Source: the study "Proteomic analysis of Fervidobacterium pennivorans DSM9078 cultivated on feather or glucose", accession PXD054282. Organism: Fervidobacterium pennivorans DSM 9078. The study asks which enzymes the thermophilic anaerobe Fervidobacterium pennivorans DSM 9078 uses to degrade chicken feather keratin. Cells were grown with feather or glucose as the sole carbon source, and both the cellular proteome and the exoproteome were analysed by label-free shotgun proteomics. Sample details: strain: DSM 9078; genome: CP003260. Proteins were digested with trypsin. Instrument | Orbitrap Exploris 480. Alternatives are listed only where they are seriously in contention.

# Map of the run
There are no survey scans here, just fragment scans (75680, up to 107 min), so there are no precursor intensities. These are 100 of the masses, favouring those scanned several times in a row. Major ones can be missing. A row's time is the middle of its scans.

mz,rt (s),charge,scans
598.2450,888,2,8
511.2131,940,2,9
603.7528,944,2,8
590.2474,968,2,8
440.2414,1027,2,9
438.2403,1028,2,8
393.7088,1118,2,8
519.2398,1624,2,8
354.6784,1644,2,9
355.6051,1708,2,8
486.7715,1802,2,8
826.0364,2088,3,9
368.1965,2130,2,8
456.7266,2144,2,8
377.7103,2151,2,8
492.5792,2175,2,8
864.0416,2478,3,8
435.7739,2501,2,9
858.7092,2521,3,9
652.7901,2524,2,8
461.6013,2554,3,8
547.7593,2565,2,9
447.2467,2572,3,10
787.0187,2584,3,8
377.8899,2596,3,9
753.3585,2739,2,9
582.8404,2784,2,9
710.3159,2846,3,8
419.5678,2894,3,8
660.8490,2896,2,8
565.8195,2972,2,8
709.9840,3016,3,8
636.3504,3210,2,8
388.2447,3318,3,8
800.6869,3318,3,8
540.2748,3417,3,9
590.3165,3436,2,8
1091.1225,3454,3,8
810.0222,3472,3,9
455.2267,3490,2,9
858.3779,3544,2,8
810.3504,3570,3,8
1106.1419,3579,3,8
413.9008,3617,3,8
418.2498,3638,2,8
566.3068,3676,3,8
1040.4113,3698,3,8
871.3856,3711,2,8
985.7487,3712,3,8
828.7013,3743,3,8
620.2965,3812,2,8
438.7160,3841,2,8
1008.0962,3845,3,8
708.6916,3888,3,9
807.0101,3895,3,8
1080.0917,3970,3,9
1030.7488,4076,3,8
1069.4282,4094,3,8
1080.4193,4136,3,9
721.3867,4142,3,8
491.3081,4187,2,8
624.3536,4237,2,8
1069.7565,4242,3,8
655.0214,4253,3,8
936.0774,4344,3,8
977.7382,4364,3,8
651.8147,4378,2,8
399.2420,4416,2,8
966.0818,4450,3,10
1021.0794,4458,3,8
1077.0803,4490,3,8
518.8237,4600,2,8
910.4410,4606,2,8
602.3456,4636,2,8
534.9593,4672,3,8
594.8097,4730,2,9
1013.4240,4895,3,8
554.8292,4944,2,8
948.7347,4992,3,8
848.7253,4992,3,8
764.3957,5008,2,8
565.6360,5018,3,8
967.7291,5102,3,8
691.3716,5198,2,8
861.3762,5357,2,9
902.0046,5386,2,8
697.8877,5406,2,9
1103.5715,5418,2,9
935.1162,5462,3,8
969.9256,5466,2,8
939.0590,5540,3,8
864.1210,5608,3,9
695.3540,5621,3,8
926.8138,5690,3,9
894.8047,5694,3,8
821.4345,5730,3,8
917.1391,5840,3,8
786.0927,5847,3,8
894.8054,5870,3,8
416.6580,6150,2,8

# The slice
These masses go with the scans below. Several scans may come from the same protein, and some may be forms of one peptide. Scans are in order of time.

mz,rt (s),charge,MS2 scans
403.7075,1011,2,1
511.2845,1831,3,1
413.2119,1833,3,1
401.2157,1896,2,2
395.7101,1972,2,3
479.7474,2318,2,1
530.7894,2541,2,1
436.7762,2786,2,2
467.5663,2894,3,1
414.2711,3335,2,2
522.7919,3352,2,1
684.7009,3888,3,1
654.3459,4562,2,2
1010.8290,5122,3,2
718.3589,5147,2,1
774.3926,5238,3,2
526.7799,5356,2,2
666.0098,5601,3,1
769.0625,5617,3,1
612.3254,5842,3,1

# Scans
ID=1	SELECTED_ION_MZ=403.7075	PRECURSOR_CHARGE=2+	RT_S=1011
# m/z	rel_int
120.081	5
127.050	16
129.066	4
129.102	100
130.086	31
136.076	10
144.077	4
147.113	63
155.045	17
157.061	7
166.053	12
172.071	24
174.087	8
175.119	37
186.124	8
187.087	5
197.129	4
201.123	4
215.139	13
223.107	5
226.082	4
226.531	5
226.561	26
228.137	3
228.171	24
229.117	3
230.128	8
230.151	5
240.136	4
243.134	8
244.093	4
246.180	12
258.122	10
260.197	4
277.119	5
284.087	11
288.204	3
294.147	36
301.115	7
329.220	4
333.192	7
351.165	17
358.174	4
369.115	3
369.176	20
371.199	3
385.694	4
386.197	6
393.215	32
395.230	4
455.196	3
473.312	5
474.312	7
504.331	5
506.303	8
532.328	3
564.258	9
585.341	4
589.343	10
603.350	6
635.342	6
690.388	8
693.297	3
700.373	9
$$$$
Possible sequences: {"GNEIVKM[Oxidation]": "99%"}
From: Arginine--tRNA ligase (argS, H9UA12)
Identified fragments: 144.077 = a2 | 155.045 = b2-NH3 | 166.053 = y1 | 172.071 = b2 | 230.151 = y2-CH4SO | 277.119 = y2-NH3 | 284.087 = b3-NH3 | 294.147 = y2 | 301.115 = b3 | 329.220 = y3-CH4SO | 393.215 = y3 | 506.303 = y4 | 635.342 = y5

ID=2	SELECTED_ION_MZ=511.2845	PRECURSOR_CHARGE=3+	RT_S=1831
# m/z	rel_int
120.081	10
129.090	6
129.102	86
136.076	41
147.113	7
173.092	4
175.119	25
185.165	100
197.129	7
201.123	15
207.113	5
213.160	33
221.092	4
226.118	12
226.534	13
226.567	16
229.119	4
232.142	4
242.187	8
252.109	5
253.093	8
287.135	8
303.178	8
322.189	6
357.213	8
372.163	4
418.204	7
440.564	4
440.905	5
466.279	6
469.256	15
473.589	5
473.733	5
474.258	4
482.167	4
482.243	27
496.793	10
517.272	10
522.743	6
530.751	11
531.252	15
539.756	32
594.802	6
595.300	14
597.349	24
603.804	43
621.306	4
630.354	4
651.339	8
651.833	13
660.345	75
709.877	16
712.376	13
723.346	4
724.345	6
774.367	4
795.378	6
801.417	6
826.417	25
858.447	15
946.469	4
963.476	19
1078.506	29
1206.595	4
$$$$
Possible sequences: {"LVLKDHNDKFFR": "99%"}
From: Arginine--tRNA ligase (argS, H9UA12)
Identified fragments: 120.081 = imm. F | 175.119 = y1 | 185.165 = a2 | 213.160 = b2 | 242.187 = internal LK | 252.109 = internal HN | 253.093 = internal DH | 322.189 = y2 | 357.213 = internal LKD | 440.564 = y10+++ | 469.256 = y3 | 473.589 = y11+++ | 473.733 = y7-NH3++ | 482.243 = y7++ | 530.751 = y8-H2O++ | 531.252 = y8-H2O++ M+1 | 539.756 = y8++ | 594.802 = y9-H2O++ | 597.349 = y4 | 603.804 = y9++ | 651.339 = y10-H2O++ | 651.833 = y10-NH3++ | 660.345 = y10++ | 709.877 = y11++ | 712.376 = y5 | 826.417 = y6 | 963.476 = y7 | 1078.506 = y8 | 1206.595 = y9

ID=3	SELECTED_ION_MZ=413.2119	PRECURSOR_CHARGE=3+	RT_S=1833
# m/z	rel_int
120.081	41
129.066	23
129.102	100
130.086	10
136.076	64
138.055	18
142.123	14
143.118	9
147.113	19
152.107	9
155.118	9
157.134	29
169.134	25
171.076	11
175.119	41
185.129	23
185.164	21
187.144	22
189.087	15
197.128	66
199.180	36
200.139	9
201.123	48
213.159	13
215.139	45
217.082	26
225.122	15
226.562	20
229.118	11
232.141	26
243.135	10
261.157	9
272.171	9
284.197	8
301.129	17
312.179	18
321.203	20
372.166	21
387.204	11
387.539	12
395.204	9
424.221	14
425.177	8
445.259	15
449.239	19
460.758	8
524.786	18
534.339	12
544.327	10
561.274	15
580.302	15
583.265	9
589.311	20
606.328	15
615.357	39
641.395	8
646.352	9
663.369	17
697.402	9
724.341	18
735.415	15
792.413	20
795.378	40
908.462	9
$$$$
Possible sequences: {"LTDIAYHYNK": "99%"}
From: Arginine--tRNA ligase (argS, H9UA12)
Identified fragments: 129.102 = y1-H2O | 130.086 = y1-NH3 | 136.076 = imm. Y | 147.113 = y1 | 187.144 = a2 | 197.128 = b2-H2O | 215.139 = b2 | 261.157 = y2 | 372.166 = internal AYH | 424.221 = y3 | 561.274 = y4 | 724.341 = y5 | 795.378 = y6 | 908.462 = y7

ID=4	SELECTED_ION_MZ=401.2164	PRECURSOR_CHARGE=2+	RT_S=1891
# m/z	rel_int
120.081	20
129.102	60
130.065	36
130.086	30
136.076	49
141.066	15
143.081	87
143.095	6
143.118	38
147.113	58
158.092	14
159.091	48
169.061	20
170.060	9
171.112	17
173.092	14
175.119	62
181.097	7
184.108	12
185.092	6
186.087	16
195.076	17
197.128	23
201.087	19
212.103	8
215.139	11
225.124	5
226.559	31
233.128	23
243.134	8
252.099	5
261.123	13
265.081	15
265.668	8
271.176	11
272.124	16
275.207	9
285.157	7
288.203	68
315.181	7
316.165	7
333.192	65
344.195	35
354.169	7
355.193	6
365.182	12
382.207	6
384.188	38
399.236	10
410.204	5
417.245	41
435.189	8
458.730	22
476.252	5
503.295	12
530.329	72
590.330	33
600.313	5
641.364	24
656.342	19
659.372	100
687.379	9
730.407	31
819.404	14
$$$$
Possible sequences: {"NPSGIWK": "85%"}
From: Arginine--tRNA ligase (argS, H9UA12)
Identified fragments: 129.102 = y1-H2O | 130.086 = y1-NH3 | 147.113 = y1 | 159.091 = imm. W | 184.108 = a2 | 195.076 = b2-NH3 | 212.103 = b2 | 315.181 = y2-H2O | 316.165 = y2-NH3 | 333.192 = y2 | 344.195 = y6++ | 503.295 = y4 | 590.330 = y5 | 687.379 = y6
Likely co-fragmented peptide: AAELEIR, 2+, precursor 401.23. Ions: 143.081 = b2 | 175.119 = y1 | 272.124 = b3 | 288.203 = y2 | 417.245 = y3 | 530.329 = y4 | 659.372 = y5 | 730.407 = y6

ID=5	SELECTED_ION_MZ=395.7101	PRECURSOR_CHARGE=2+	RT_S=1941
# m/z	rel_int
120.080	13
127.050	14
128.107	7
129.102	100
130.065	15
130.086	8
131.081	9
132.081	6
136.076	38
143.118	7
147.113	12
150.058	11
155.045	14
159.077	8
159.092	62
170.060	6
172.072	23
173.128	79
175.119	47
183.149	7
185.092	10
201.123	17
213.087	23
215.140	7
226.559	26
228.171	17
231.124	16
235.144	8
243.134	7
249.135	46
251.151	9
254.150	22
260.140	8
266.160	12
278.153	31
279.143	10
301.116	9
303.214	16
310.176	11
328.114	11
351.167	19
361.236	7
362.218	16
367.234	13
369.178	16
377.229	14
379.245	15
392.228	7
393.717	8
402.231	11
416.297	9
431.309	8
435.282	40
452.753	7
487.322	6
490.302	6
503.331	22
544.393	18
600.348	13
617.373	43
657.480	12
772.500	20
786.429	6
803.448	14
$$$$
Against scan 1, this peptide measures about 15.99 Da lighter. The peaks in common include scan 1's b2 and b3. Shifted by that mass: that scan's y1 to 150.058, y2 to 278.153, y3 to 377.229, y4 to 490.302.
Possible sequences: {"GNEIVKM": "60%"}
From: Arginine--tRNA ligase (argS, H9UA12), if the peptide is right
Identified fragments: 150.058 = y1 | 155.045 = b2-NH3 | 172.072 = b2 | 278.153 = y2 | 301.116 = b3 | 310.176 = y5++ | 377.229 = y3 | 490.302 = y4

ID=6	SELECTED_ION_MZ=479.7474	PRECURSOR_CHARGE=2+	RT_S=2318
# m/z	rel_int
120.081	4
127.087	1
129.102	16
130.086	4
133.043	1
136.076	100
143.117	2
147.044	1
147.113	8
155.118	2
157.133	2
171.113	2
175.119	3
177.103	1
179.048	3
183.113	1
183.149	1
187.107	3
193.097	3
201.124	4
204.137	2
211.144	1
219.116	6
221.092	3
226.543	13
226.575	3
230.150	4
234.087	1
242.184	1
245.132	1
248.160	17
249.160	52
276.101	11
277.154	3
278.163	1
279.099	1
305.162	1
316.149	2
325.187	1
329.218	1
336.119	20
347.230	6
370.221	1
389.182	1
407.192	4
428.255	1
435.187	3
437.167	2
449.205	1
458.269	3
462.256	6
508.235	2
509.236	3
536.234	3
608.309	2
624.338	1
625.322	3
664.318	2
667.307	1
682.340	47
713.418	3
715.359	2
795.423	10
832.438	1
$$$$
Possible sequences: {"YIGYDVTK": "99%"}
From: Arginine--tRNA ligase (argS, H9UA12)
Identified fragments: 129.102 = y1-H2O | 130.086 = y1-NH3 | 136.076 = imm. Y | 143.117 = internal IG-CO | 147.113 = y1 | 171.113 = internal IG | 183.113 = internal VT-H2O | 193.097 = internal GY-CO | 201.124 = internal VT | 221.092 = internal GY | 230.150 = y2-H2O | 248.160 = y2 | 249.160 = a2 | 277.154 = b2 | 279.099 = internal YD | 316.149 = internal DVT | 329.218 = y3-H2O | 336.119 = internal GYD | 347.230 = y3 | 435.187 = internal GYDV | 449.205 = internal IGYD | 462.256 = y4 | 625.322 = y5 | 682.340 = y6 | 795.423 = y7

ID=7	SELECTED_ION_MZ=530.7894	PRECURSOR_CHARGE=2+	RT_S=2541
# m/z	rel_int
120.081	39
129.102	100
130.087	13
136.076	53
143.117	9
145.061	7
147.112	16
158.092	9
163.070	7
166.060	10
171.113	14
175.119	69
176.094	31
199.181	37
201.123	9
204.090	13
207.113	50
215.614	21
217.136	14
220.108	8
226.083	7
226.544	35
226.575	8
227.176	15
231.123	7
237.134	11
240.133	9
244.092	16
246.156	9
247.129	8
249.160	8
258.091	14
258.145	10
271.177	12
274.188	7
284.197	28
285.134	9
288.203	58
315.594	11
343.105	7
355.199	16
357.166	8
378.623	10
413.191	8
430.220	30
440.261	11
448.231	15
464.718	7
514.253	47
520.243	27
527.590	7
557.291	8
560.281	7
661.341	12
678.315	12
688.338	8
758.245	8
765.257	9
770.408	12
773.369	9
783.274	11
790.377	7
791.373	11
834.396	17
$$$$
Possible sequences: {"LLGVSAPEKM[Oxidation]": "90%"}
From: Arginine--tRNA ligase (argS, H9UA12)
Identified fragments: 199.181 = a2 | 227.176 = b2 | 284.197 = b3 | 520.243 = y4 | 678.315 = y6 | 770.408 = y8-CH4SO | 834.396 = y8

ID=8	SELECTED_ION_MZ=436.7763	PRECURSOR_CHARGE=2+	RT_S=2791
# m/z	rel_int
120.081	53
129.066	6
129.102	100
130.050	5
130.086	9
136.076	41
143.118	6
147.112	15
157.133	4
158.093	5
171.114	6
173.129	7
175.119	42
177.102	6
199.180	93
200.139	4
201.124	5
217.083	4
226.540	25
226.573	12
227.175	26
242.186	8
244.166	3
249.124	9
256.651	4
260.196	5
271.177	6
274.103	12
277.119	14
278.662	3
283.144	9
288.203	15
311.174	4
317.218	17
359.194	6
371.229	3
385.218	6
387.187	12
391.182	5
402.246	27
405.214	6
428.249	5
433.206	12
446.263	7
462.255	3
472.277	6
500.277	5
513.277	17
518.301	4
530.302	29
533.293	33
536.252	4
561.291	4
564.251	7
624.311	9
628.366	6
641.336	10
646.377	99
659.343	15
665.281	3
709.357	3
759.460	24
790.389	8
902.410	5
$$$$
Possible sequences: {"IIISEGLK": "99%"}
From: Arginine--tRNA ligase (argS, H9UA12)
Identified fragments: 129.102 = y1-H2O | 130.086 = y1-NH3 | 147.112 = y1 | 199.180 = a2 | 227.175 = b2 | 260.196 = y2 | 274.103 = internal SEG | 317.218 = y3 | 371.229 = y7-H2O++ | 387.187 = internal ISEG | 428.249 = y4-H2O | 446.263 = y4 | 533.293 = y5 | 628.366 = y6-H2O | 646.377 = y6 | 759.460 = y7
Likely co-fragmented peptide: IKFEMEQNLR, 3+, precursor 436.56. Ions: 175.119 = y1 | 242.186 = b2 | 288.203 = y2 | 402.246 = y3 | 530.302 = y4 | 659.343 = y5 | 790.389 = y6

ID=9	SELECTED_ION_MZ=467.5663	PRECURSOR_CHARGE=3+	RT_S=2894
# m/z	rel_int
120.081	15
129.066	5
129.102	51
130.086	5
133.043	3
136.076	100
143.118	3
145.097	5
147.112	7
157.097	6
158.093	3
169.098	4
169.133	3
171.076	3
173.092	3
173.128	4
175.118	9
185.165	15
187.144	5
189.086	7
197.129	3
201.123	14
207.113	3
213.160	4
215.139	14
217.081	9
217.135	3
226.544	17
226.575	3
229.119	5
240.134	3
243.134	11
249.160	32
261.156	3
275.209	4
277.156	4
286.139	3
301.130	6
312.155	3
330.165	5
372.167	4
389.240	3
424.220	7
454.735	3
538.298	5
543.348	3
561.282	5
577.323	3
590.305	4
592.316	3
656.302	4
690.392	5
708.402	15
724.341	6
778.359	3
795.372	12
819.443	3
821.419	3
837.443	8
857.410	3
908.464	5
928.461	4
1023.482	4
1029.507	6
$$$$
Compared with scan 3, the neutral mass is about 163.06 Da heavier. Recurring here: that scan's y1, y2, y3, y4, y5, y6 and y7.
Possible sequences: {"YLTDIAYHYNK": "99%"}
From: Arginine--tRNA ligase (argS, H9UA12)
Identified fragments: 129.102 = y1-H2O | 130.086 = y1-NH3 | 136.076 = imm. Y | 147.112 = y1 | 249.160 = a2 | 261.156 = y2 | 277.156 = b2 | 312.155 = internal LTD-H2O | 330.165 = internal LTD | 372.167 = internal AYH | 424.220 = y3 | 454.735 = y7++ | 561.282 = y4 | 724.341 = y5 | 778.359 = y6-NH3 | 795.372 = y6 | 908.464 = y7 | 1023.482 = y8

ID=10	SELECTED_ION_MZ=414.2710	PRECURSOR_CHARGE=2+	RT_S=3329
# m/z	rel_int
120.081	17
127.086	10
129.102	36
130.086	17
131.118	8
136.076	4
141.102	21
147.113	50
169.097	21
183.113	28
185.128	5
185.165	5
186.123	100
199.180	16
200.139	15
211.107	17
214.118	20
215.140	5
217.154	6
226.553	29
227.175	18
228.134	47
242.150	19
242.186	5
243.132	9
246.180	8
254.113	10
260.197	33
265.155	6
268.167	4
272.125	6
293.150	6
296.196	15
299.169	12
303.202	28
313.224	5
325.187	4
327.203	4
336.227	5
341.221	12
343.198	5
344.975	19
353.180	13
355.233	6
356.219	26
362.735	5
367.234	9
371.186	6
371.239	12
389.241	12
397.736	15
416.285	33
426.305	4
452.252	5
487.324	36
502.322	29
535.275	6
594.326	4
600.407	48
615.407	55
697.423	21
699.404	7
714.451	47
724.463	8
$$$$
Possible sequences: {"LNLALGVK": "99%"}
From: Arginine--tRNA ligase (argS, H9UA12)
Identified fragments: 129.102 = y1-H2O | 130.086 = y1-NH3 | 147.113 = y1 | 200.139 = a2 | 211.107 = b2-NH3 | 228.134 = b2 | 242.150 = internal ALG | 246.180 = y2 | 299.169 = internal NLA | 303.202 = y3 | 313.224 = a3 | 341.221 = b3 | 355.233 = internal LALG | 416.285 = y4 | 487.324 = y5 | 600.407 = y6 | 697.423 = y7-NH3 | 714.451 = y7

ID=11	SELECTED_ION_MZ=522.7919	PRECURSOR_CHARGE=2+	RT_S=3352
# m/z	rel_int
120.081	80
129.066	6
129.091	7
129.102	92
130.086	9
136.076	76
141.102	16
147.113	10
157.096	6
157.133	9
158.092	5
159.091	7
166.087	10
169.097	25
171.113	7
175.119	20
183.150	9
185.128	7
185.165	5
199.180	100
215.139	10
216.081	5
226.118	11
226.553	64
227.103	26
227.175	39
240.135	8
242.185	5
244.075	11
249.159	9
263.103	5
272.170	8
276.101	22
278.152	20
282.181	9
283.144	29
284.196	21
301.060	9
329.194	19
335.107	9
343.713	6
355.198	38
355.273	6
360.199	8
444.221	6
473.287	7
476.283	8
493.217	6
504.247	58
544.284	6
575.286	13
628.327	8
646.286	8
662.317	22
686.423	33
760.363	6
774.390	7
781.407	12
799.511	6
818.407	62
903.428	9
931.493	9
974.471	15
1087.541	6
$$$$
Relative to scan 7, the neutral mass is about 15.99 Da lighter. Recurring here: that scan's b2 and b3. Moved by the same mass: that scan's y4 to 504.247, y6 to 662.317, y8 to 818.407.
Possible sequences: {"LLGVSAPEKM": "99%"}
From: Arginine--tRNA ligase (argS, H9UA12)
Identified fragments: 199.180 = a2 | 227.175 = b2 | 278.152 = y2 | 284.196 = b3 | 355.198 = internal PEK | 504.247 = y4 | 575.286 = y5 | 662.317 = y6 | 818.407 = y8 | 931.493 = y9

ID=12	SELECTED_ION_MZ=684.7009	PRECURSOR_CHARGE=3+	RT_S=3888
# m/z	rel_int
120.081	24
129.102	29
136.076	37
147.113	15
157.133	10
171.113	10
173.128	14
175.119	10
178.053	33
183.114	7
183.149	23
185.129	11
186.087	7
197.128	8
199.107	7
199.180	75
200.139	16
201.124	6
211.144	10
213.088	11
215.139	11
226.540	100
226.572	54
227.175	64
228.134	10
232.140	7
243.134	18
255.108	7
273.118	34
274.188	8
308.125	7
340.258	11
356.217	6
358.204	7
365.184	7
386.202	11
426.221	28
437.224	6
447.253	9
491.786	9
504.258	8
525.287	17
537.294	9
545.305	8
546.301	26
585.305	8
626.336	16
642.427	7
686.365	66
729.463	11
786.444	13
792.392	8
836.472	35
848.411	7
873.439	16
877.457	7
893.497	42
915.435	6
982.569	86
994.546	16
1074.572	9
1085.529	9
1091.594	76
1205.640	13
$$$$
Possible sequences: {"ILLEYGSANPTGPLTVGHGR": "99%"}
From: Arginine--tRNA ligase (argS, H9UA12)
Identified fragments: 136.076 = imm. Y | 175.119 = y1 | 199.180 = a2 | 227.175 = b2 | 232.140 = y2 | 255.108 = internal SAN-H2O | 273.118 = internal SAN | 308.125 = internal YGS | 340.258 = b3 | 356.217 = internal LLE | 426.221 = y4 | 447.253 = y9++ | 525.287 = y5 | 537.294 = y11-H2O++ | 546.301 = y11++ | 626.336 = y6 | 792.392 = y16++ | 836.472 = y8 | 848.411 = y17-NH3++ | 893.497 = y9 | 994.546 = y10 | 1074.572 = y11-NH3 | 1091.594 = y11 | 1205.640 = y12

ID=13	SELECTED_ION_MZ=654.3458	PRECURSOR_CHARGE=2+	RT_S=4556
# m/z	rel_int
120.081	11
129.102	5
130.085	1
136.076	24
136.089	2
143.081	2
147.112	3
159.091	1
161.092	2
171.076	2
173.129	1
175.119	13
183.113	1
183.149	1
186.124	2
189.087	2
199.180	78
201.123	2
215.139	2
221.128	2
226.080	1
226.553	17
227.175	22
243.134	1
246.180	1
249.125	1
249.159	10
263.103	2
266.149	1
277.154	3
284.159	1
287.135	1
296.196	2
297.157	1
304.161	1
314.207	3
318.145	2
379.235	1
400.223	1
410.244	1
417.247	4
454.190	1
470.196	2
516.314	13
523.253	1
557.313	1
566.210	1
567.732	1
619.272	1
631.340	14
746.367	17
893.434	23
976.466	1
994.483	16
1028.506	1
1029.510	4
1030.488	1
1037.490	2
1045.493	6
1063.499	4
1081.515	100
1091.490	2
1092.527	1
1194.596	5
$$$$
Possible sequences: {"LISTFDDVLER": "99%"}
From: Arginine--tRNA ligase (argS, H9UA12)
Identified fragments: 120.081 = imm. F | 161.092 = internal ST-CO | 171.076 = internal ST-H2O | 173.129 = internal IS-CO | 175.119 = y1 | 183.113 = internal IS-H2O | 189.087 = internal ST | 199.180 = a2 | 201.123 = internal IS | 215.139 = internal LE-CO | 221.128 = internal TF-CO | 227.175 = b2 | 243.134 = internal LE | 249.125 = internal TF | 263.103 = internal FD | 287.135 = y2-NH3 | 296.196 = b3-H2O | 304.161 = y2 | 314.207 = b3 | 400.223 = y3-NH3 | 417.247 = y3 | 516.314 = y4 | 631.340 = y5 | 746.367 = y6 | 893.434 = y7 | 976.466 = y8-H2O | 994.483 = y8 | 1063.499 = y9-H2O | 1081.515 = y9 | 1194.596 = y10

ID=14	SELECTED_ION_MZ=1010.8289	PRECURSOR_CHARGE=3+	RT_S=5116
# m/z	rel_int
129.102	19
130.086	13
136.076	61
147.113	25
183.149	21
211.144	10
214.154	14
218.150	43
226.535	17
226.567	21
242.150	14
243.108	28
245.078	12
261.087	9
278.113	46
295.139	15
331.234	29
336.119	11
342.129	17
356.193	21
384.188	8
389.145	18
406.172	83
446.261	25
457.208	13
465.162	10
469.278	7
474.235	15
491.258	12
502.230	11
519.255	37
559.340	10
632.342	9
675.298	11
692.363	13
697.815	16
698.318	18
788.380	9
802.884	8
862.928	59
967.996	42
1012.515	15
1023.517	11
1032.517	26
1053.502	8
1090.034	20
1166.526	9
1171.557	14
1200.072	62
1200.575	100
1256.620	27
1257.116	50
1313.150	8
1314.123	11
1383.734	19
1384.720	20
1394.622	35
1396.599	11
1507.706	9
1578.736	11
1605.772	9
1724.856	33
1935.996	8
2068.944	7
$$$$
Possible sequences: {"YNQLLGYDEPIPEDGYRGEYVIDIAK": "99%"}
From: Arginine--tRNA ligase (argS, H9UA12)
Identified fragments: 129.102 = y1-H2O | 130.086 = y1-NH3 | 136.076 = imm. Y | 147.113 = y1 | 183.149 = internal PI-CO | 211.144 = internal PI | 214.154 = internal QL-CO | 218.150 = y2 | 242.150 = internal QL | 243.108 = internal NQ | 245.078 = internal DE | 261.087 = b2-NH3 | 278.113 = b2 | 331.234 = y3 | 336.119 = internal GYD | 342.129 = internal DEP | 356.193 = internal NQL | 389.145 = b3-NH3 | 406.172 = b3 | 446.261 = y4 | 465.162 = internal GYDE | 469.278 = internal NQLL | 491.258 = a4 | 502.230 = b4-NH3 | 519.255 = b4 | 559.340 = y5 | 632.342 = b5 | 692.363 = y12++ | 862.928 = y15++ | 967.996 = y17++ | 1023.517 = y18-H2O++ | 1032.517 = y18++ | 1090.034 = y19++ | 1171.557 = y20++ | 1200.072 = y21++ | 1200.575 = y21++ M+1 | 1256.620 = y22++ | 1257.116 = y22++ M+1 | 1313.150 = y23++ | 1383.734 = y12 | 1724.856 = y15

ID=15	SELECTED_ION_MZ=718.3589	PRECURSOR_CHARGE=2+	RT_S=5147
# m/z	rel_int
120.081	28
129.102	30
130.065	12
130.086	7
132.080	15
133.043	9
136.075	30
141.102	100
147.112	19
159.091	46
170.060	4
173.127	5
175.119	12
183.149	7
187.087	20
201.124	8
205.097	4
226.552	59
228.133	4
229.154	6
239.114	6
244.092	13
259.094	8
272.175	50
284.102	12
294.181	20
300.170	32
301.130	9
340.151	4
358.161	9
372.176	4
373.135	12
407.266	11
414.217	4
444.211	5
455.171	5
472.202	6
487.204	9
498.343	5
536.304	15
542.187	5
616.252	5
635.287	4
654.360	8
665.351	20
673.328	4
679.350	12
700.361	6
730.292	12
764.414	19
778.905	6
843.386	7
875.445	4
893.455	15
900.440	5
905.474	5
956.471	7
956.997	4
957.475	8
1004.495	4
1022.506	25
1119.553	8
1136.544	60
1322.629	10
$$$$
Possible sequences: {"IWNEEVEEIFK": "99%"}
From: Arginine--tRNA ligase (argS, H9UA12)
Identified fragments: 120.081 = imm. F | 129.102 = y1-H2O | 130.086 = y1-NH3 | 147.112 = y1 | 159.091 = imm. W | 244.092 = internal NE | 259.094 = internal EE | 272.175 = a2 | 294.181 = y2 | 300.170 = b2 | 301.130 = internal WN | 340.151 = internal EEV-H2O | 358.161 = internal EEV | 372.176 = internal EEI | 373.135 = internal NEE | 407.266 = y3 | 414.217 = b3 | 472.202 = internal NEEV | 487.204 = internal EEVE | 536.304 = y4 | 665.351 = y5 | 764.414 = y6 | 875.445 = y7-H2O | 893.455 = y7 | 1004.495 = y8-H2O | 1022.506 = y8 | 1136.544 = y9 | 1322.629 = y10

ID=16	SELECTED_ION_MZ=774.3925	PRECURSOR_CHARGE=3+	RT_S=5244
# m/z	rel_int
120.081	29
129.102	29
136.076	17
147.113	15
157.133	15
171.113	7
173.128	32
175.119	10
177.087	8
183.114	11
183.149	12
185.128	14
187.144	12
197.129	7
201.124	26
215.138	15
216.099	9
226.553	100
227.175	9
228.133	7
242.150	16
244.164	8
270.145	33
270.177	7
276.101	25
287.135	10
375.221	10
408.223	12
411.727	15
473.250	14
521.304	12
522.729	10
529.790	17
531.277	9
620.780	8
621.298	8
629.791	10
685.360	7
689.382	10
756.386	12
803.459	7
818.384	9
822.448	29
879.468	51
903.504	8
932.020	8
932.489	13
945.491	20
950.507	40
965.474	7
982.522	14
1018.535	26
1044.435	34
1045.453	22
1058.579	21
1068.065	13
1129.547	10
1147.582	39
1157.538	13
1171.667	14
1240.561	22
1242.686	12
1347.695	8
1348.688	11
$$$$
Possible sequences: {"LSGHPM[Oxidation]FEEITIAGPGFINFK": "99%"}
From: Arginine--tRNA ligase (argS, H9UA12)
Identified fragments: 120.081 = imm. F | 129.102 = y1-H2O | 147.113 = y1 | 173.128 = a2 | 183.114 = b2-H2O | 201.124 = b2 | 242.150 = internal IAG | 408.223 = y3 | 411.727 = y7++ | 521.304 = y4 | 522.729 = b9++ | 620.780 = b11-H2O++ | 629.791 = b11++ | 818.384 = b16-H2O++ | 822.448 = y7 | 879.468 = y8 | 950.507 = y9 | 1044.435 = b9 | 1157.538 = b10 | 1240.561 = b11-H2O
Likely co-fragmented peptide: LSSIEDTINSIVEK, 2+, precursor 774.41. Ions: 375.221 = y3 | 689.382 = y6 | 1018.535 = y9 | 1147.582 = y10 | 1347.695 = y12

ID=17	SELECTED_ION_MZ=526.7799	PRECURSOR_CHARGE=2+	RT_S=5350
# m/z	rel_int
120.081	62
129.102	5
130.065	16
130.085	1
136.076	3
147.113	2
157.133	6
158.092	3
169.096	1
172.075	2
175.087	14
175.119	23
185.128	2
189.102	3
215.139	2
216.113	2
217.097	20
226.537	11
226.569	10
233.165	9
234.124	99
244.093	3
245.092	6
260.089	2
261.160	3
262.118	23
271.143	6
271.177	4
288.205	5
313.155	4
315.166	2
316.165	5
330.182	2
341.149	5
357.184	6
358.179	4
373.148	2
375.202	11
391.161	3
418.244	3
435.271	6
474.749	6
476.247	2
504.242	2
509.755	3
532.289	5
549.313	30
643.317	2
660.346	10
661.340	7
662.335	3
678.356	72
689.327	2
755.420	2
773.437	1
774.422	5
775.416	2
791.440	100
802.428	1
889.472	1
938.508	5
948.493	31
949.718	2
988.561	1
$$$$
Possible sequences: {"NFLENFLR": "99%"}
From: Arginine--tRNA ligase (argS, H9UA12)
Identified fragments: 120.081 = imm. F | 158.092 = y1-NH3 | 175.119 = y1 | 233.165 = internal FL-CO | 234.124 = a2 | 244.093 = internal EN | 245.092 = b2-NH3 | 261.160 = internal FL | 262.118 = b2 | 271.177 = y2-NH3 | 288.205 = y2 | 358.179 = b3-NH3 | 373.148 = internal ENF-H2O | 375.202 = b3 | 391.161 = internal ENF | 418.244 = y3-NH3 | 435.271 = y3 | 476.247 = a4 | 504.242 = b4 | 532.289 = y4-NH3 | 549.313 = y4 | 660.346 = y5-H2O | 678.356 = y5 | 773.437 = y6-H2O | 791.440 = y6 | 938.508 = y7

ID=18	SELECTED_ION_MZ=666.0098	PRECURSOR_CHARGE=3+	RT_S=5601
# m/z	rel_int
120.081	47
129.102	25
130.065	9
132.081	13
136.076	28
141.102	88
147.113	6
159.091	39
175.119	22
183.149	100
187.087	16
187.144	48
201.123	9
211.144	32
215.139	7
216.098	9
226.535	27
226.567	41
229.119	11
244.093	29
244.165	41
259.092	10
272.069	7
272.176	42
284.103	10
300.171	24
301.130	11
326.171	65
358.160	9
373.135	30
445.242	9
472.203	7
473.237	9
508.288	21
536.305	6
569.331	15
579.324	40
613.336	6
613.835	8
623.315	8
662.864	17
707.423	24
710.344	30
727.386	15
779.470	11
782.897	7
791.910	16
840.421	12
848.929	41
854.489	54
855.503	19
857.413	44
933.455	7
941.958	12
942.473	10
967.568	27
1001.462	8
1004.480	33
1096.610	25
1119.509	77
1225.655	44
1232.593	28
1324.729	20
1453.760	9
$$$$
Against scan 15, the neutral mass is about 560.30 Da heavier. Recurring here: that scan's b2. Moved by the same mass: scan 15's y1 to 707.423 (y6 here), y2 to 854.489 (y7 here), y3 to 967.568 (y8 here), y4 to 1096.610 (y9 here), y5 to 1225.655 (y10 here).
Possible sequences: {"IWNEEVEEIFKGYALR": "99%"}
From: Arginine--tRNA ligase (argS, H9UA12)
Identified fragments: 120.081 = imm. F | 136.076 = imm. Y | 159.091 = imm. W | 175.119 = y1 | 272.176 = a2 | 300.171 = b2 | 358.160 = internal EEV | 373.135 = internal NEE | 472.203 = internal NEEV | 579.324 = y5 | 613.336 = y10++ | 613.835 = y10++ M+1 | 662.864 = y11++ | 707.423 = y6 | 727.386 = y12++ | 782.897 = y13-H2O++ | 791.910 = y13++ | 840.421 = y14-NH3++ | 848.929 = y14++ | 854.489 = y7 | 933.455 = y15-NH3++ | 941.958 = y15++ | 967.568 = y8 | 1096.610 = y9 | 1225.655 = y10 | 1324.729 = y11 | 1453.760 = y12

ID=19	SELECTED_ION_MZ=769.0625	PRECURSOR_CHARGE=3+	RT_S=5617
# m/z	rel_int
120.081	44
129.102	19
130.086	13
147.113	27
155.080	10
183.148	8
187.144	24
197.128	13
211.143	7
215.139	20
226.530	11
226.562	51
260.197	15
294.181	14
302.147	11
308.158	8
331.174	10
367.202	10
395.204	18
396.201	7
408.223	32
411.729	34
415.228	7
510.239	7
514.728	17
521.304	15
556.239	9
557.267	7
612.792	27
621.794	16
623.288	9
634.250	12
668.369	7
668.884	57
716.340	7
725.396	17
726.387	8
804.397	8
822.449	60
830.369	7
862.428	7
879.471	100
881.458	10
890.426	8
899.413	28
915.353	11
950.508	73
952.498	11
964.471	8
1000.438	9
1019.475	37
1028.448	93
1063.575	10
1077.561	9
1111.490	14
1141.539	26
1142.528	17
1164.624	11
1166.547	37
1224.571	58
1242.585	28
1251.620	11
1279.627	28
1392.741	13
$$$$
Compared with scan 16, the neutral mass is about 15.99 Da lighter. Recurring here: that scan's y1, y3, y4, y7, y7++, y8 and y9. Shifted by that mass, divided by the ion's charge: scan 16's b9 to 1028.448, b9++ to 514.728, b10 to 1141.539, b11++ to 621.794.
Possible sequences: {"LSGHPMFEEITIAGPGFINFK": "99%"}
From: Arginine--tRNA ligase (argS, H9UA12)
Identified fragments: 120.081 = imm. F | 129.102 = y1-H2O | 130.086 = y1-NH3 | 147.113 = y1 | 155.080 = internal GP | 187.144 = internal IT-CO | 197.128 = internal IT-H2O | 215.139 = internal IT | 294.181 = y2 | 302.147 = internal PGF | 395.204 = b4 | 408.223 = y3 | 411.729 = y7++ | 514.728 = b9++ | 521.304 = y4 | 612.792 = b11-H2O++ | 621.794 = b11++ | 634.250 = internal PMFEE | 668.369 = y5 | 725.396 = y6 | 822.449 = y7 | 879.471 = y8 | 899.413 = b8 | 950.508 = y9 | 1028.448 = b9 | 1141.539 = b10 | 1224.571 = b11-H2O | 1242.585 = b11

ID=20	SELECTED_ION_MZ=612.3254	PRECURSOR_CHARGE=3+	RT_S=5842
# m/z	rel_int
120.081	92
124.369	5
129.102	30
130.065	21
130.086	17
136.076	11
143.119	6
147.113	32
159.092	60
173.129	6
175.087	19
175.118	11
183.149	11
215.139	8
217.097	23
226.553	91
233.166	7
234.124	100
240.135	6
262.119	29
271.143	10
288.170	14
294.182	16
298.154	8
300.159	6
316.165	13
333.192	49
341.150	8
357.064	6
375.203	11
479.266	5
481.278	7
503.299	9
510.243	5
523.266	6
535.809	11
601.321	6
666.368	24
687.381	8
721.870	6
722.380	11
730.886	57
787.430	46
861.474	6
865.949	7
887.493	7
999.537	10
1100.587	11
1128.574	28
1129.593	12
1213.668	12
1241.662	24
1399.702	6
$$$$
Compared with scan 4, the neutral mass is about 1033.54 Da heavier. Shared peaks include that scan's y1, y2, y4 and y6.
Possible sequences: {"NFLENFLRNPSGIWK": "99%"}
From: Arginine--tRNA ligase (argS, H9UA12)
Identified fragments: 120.081 = imm. F | 129.102 = y1-H2O | 130.086 = y1-NH3 | 147.113 = y1 | 159.092 = imm. W | 234.124 = a2 | 262.119 = b2 | 316.165 = y2-NH3 | 333.192 = y2 | 375.203 = b3 | 479.266 = y8++ | 503.299 = y4 | 535.809 = y9++ | 666.368 = y11++ | 687.381 = y6 | 722.380 = y12-NH3++ | 730.886 = y12++ | 787.430 = y13++

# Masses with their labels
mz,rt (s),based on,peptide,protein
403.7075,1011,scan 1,GNEIVKM[Oxidation],argS
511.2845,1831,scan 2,LVLKDHNDKFFR,argS
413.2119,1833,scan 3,LTDIAYHYNK,argS
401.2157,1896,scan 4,NPSGIWK,argS
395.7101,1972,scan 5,GNEIVKM (uncertain),"argS, if the peptide is right"
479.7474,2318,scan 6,YIGYDVTK,argS
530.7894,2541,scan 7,LLGVSAPEKM[Oxidation],argS
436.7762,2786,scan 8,IIISEGLK,argS
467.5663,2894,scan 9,YLTDIAYHYNK,argS
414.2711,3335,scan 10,LNLALGVK,argS
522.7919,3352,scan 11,LLGVSAPEKM,argS
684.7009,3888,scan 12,ILLEYGSANPTGPLTVGHGR,argS
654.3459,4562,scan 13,LISTFDDVLER,argS
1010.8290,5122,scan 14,YNQLLGYDEPIPEDGYRGEYVIDIAK,argS
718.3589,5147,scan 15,IWNEEVEEIFK,argS
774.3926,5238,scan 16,LSGHPM[Oxidation]FEEITIAGPGFINFK,argS
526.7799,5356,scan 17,NFLENFLR,argS
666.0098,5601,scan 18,IWNEEVEEIFKGYALR,argS
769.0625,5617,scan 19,LSGHPMFEEITIAGPGFINFK,argS
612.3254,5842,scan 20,NFLENFLRNPSGIWK,argS

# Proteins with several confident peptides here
- Scans 1, 2, 3, 4, 6, 7, 8, 9, 10, 11, 12, 13, 14, 15, 16, 17, 18, 19 and 20: 17 peptides of Arginine--tRNA ligase (argS, H9UA12). These scans cover residues 62-82, 90-104, 111-130, 144-151, 173-226, 303-313, 363-369, 464-474 and 517-542 of its 542 residues. Scan 5 may belong here too.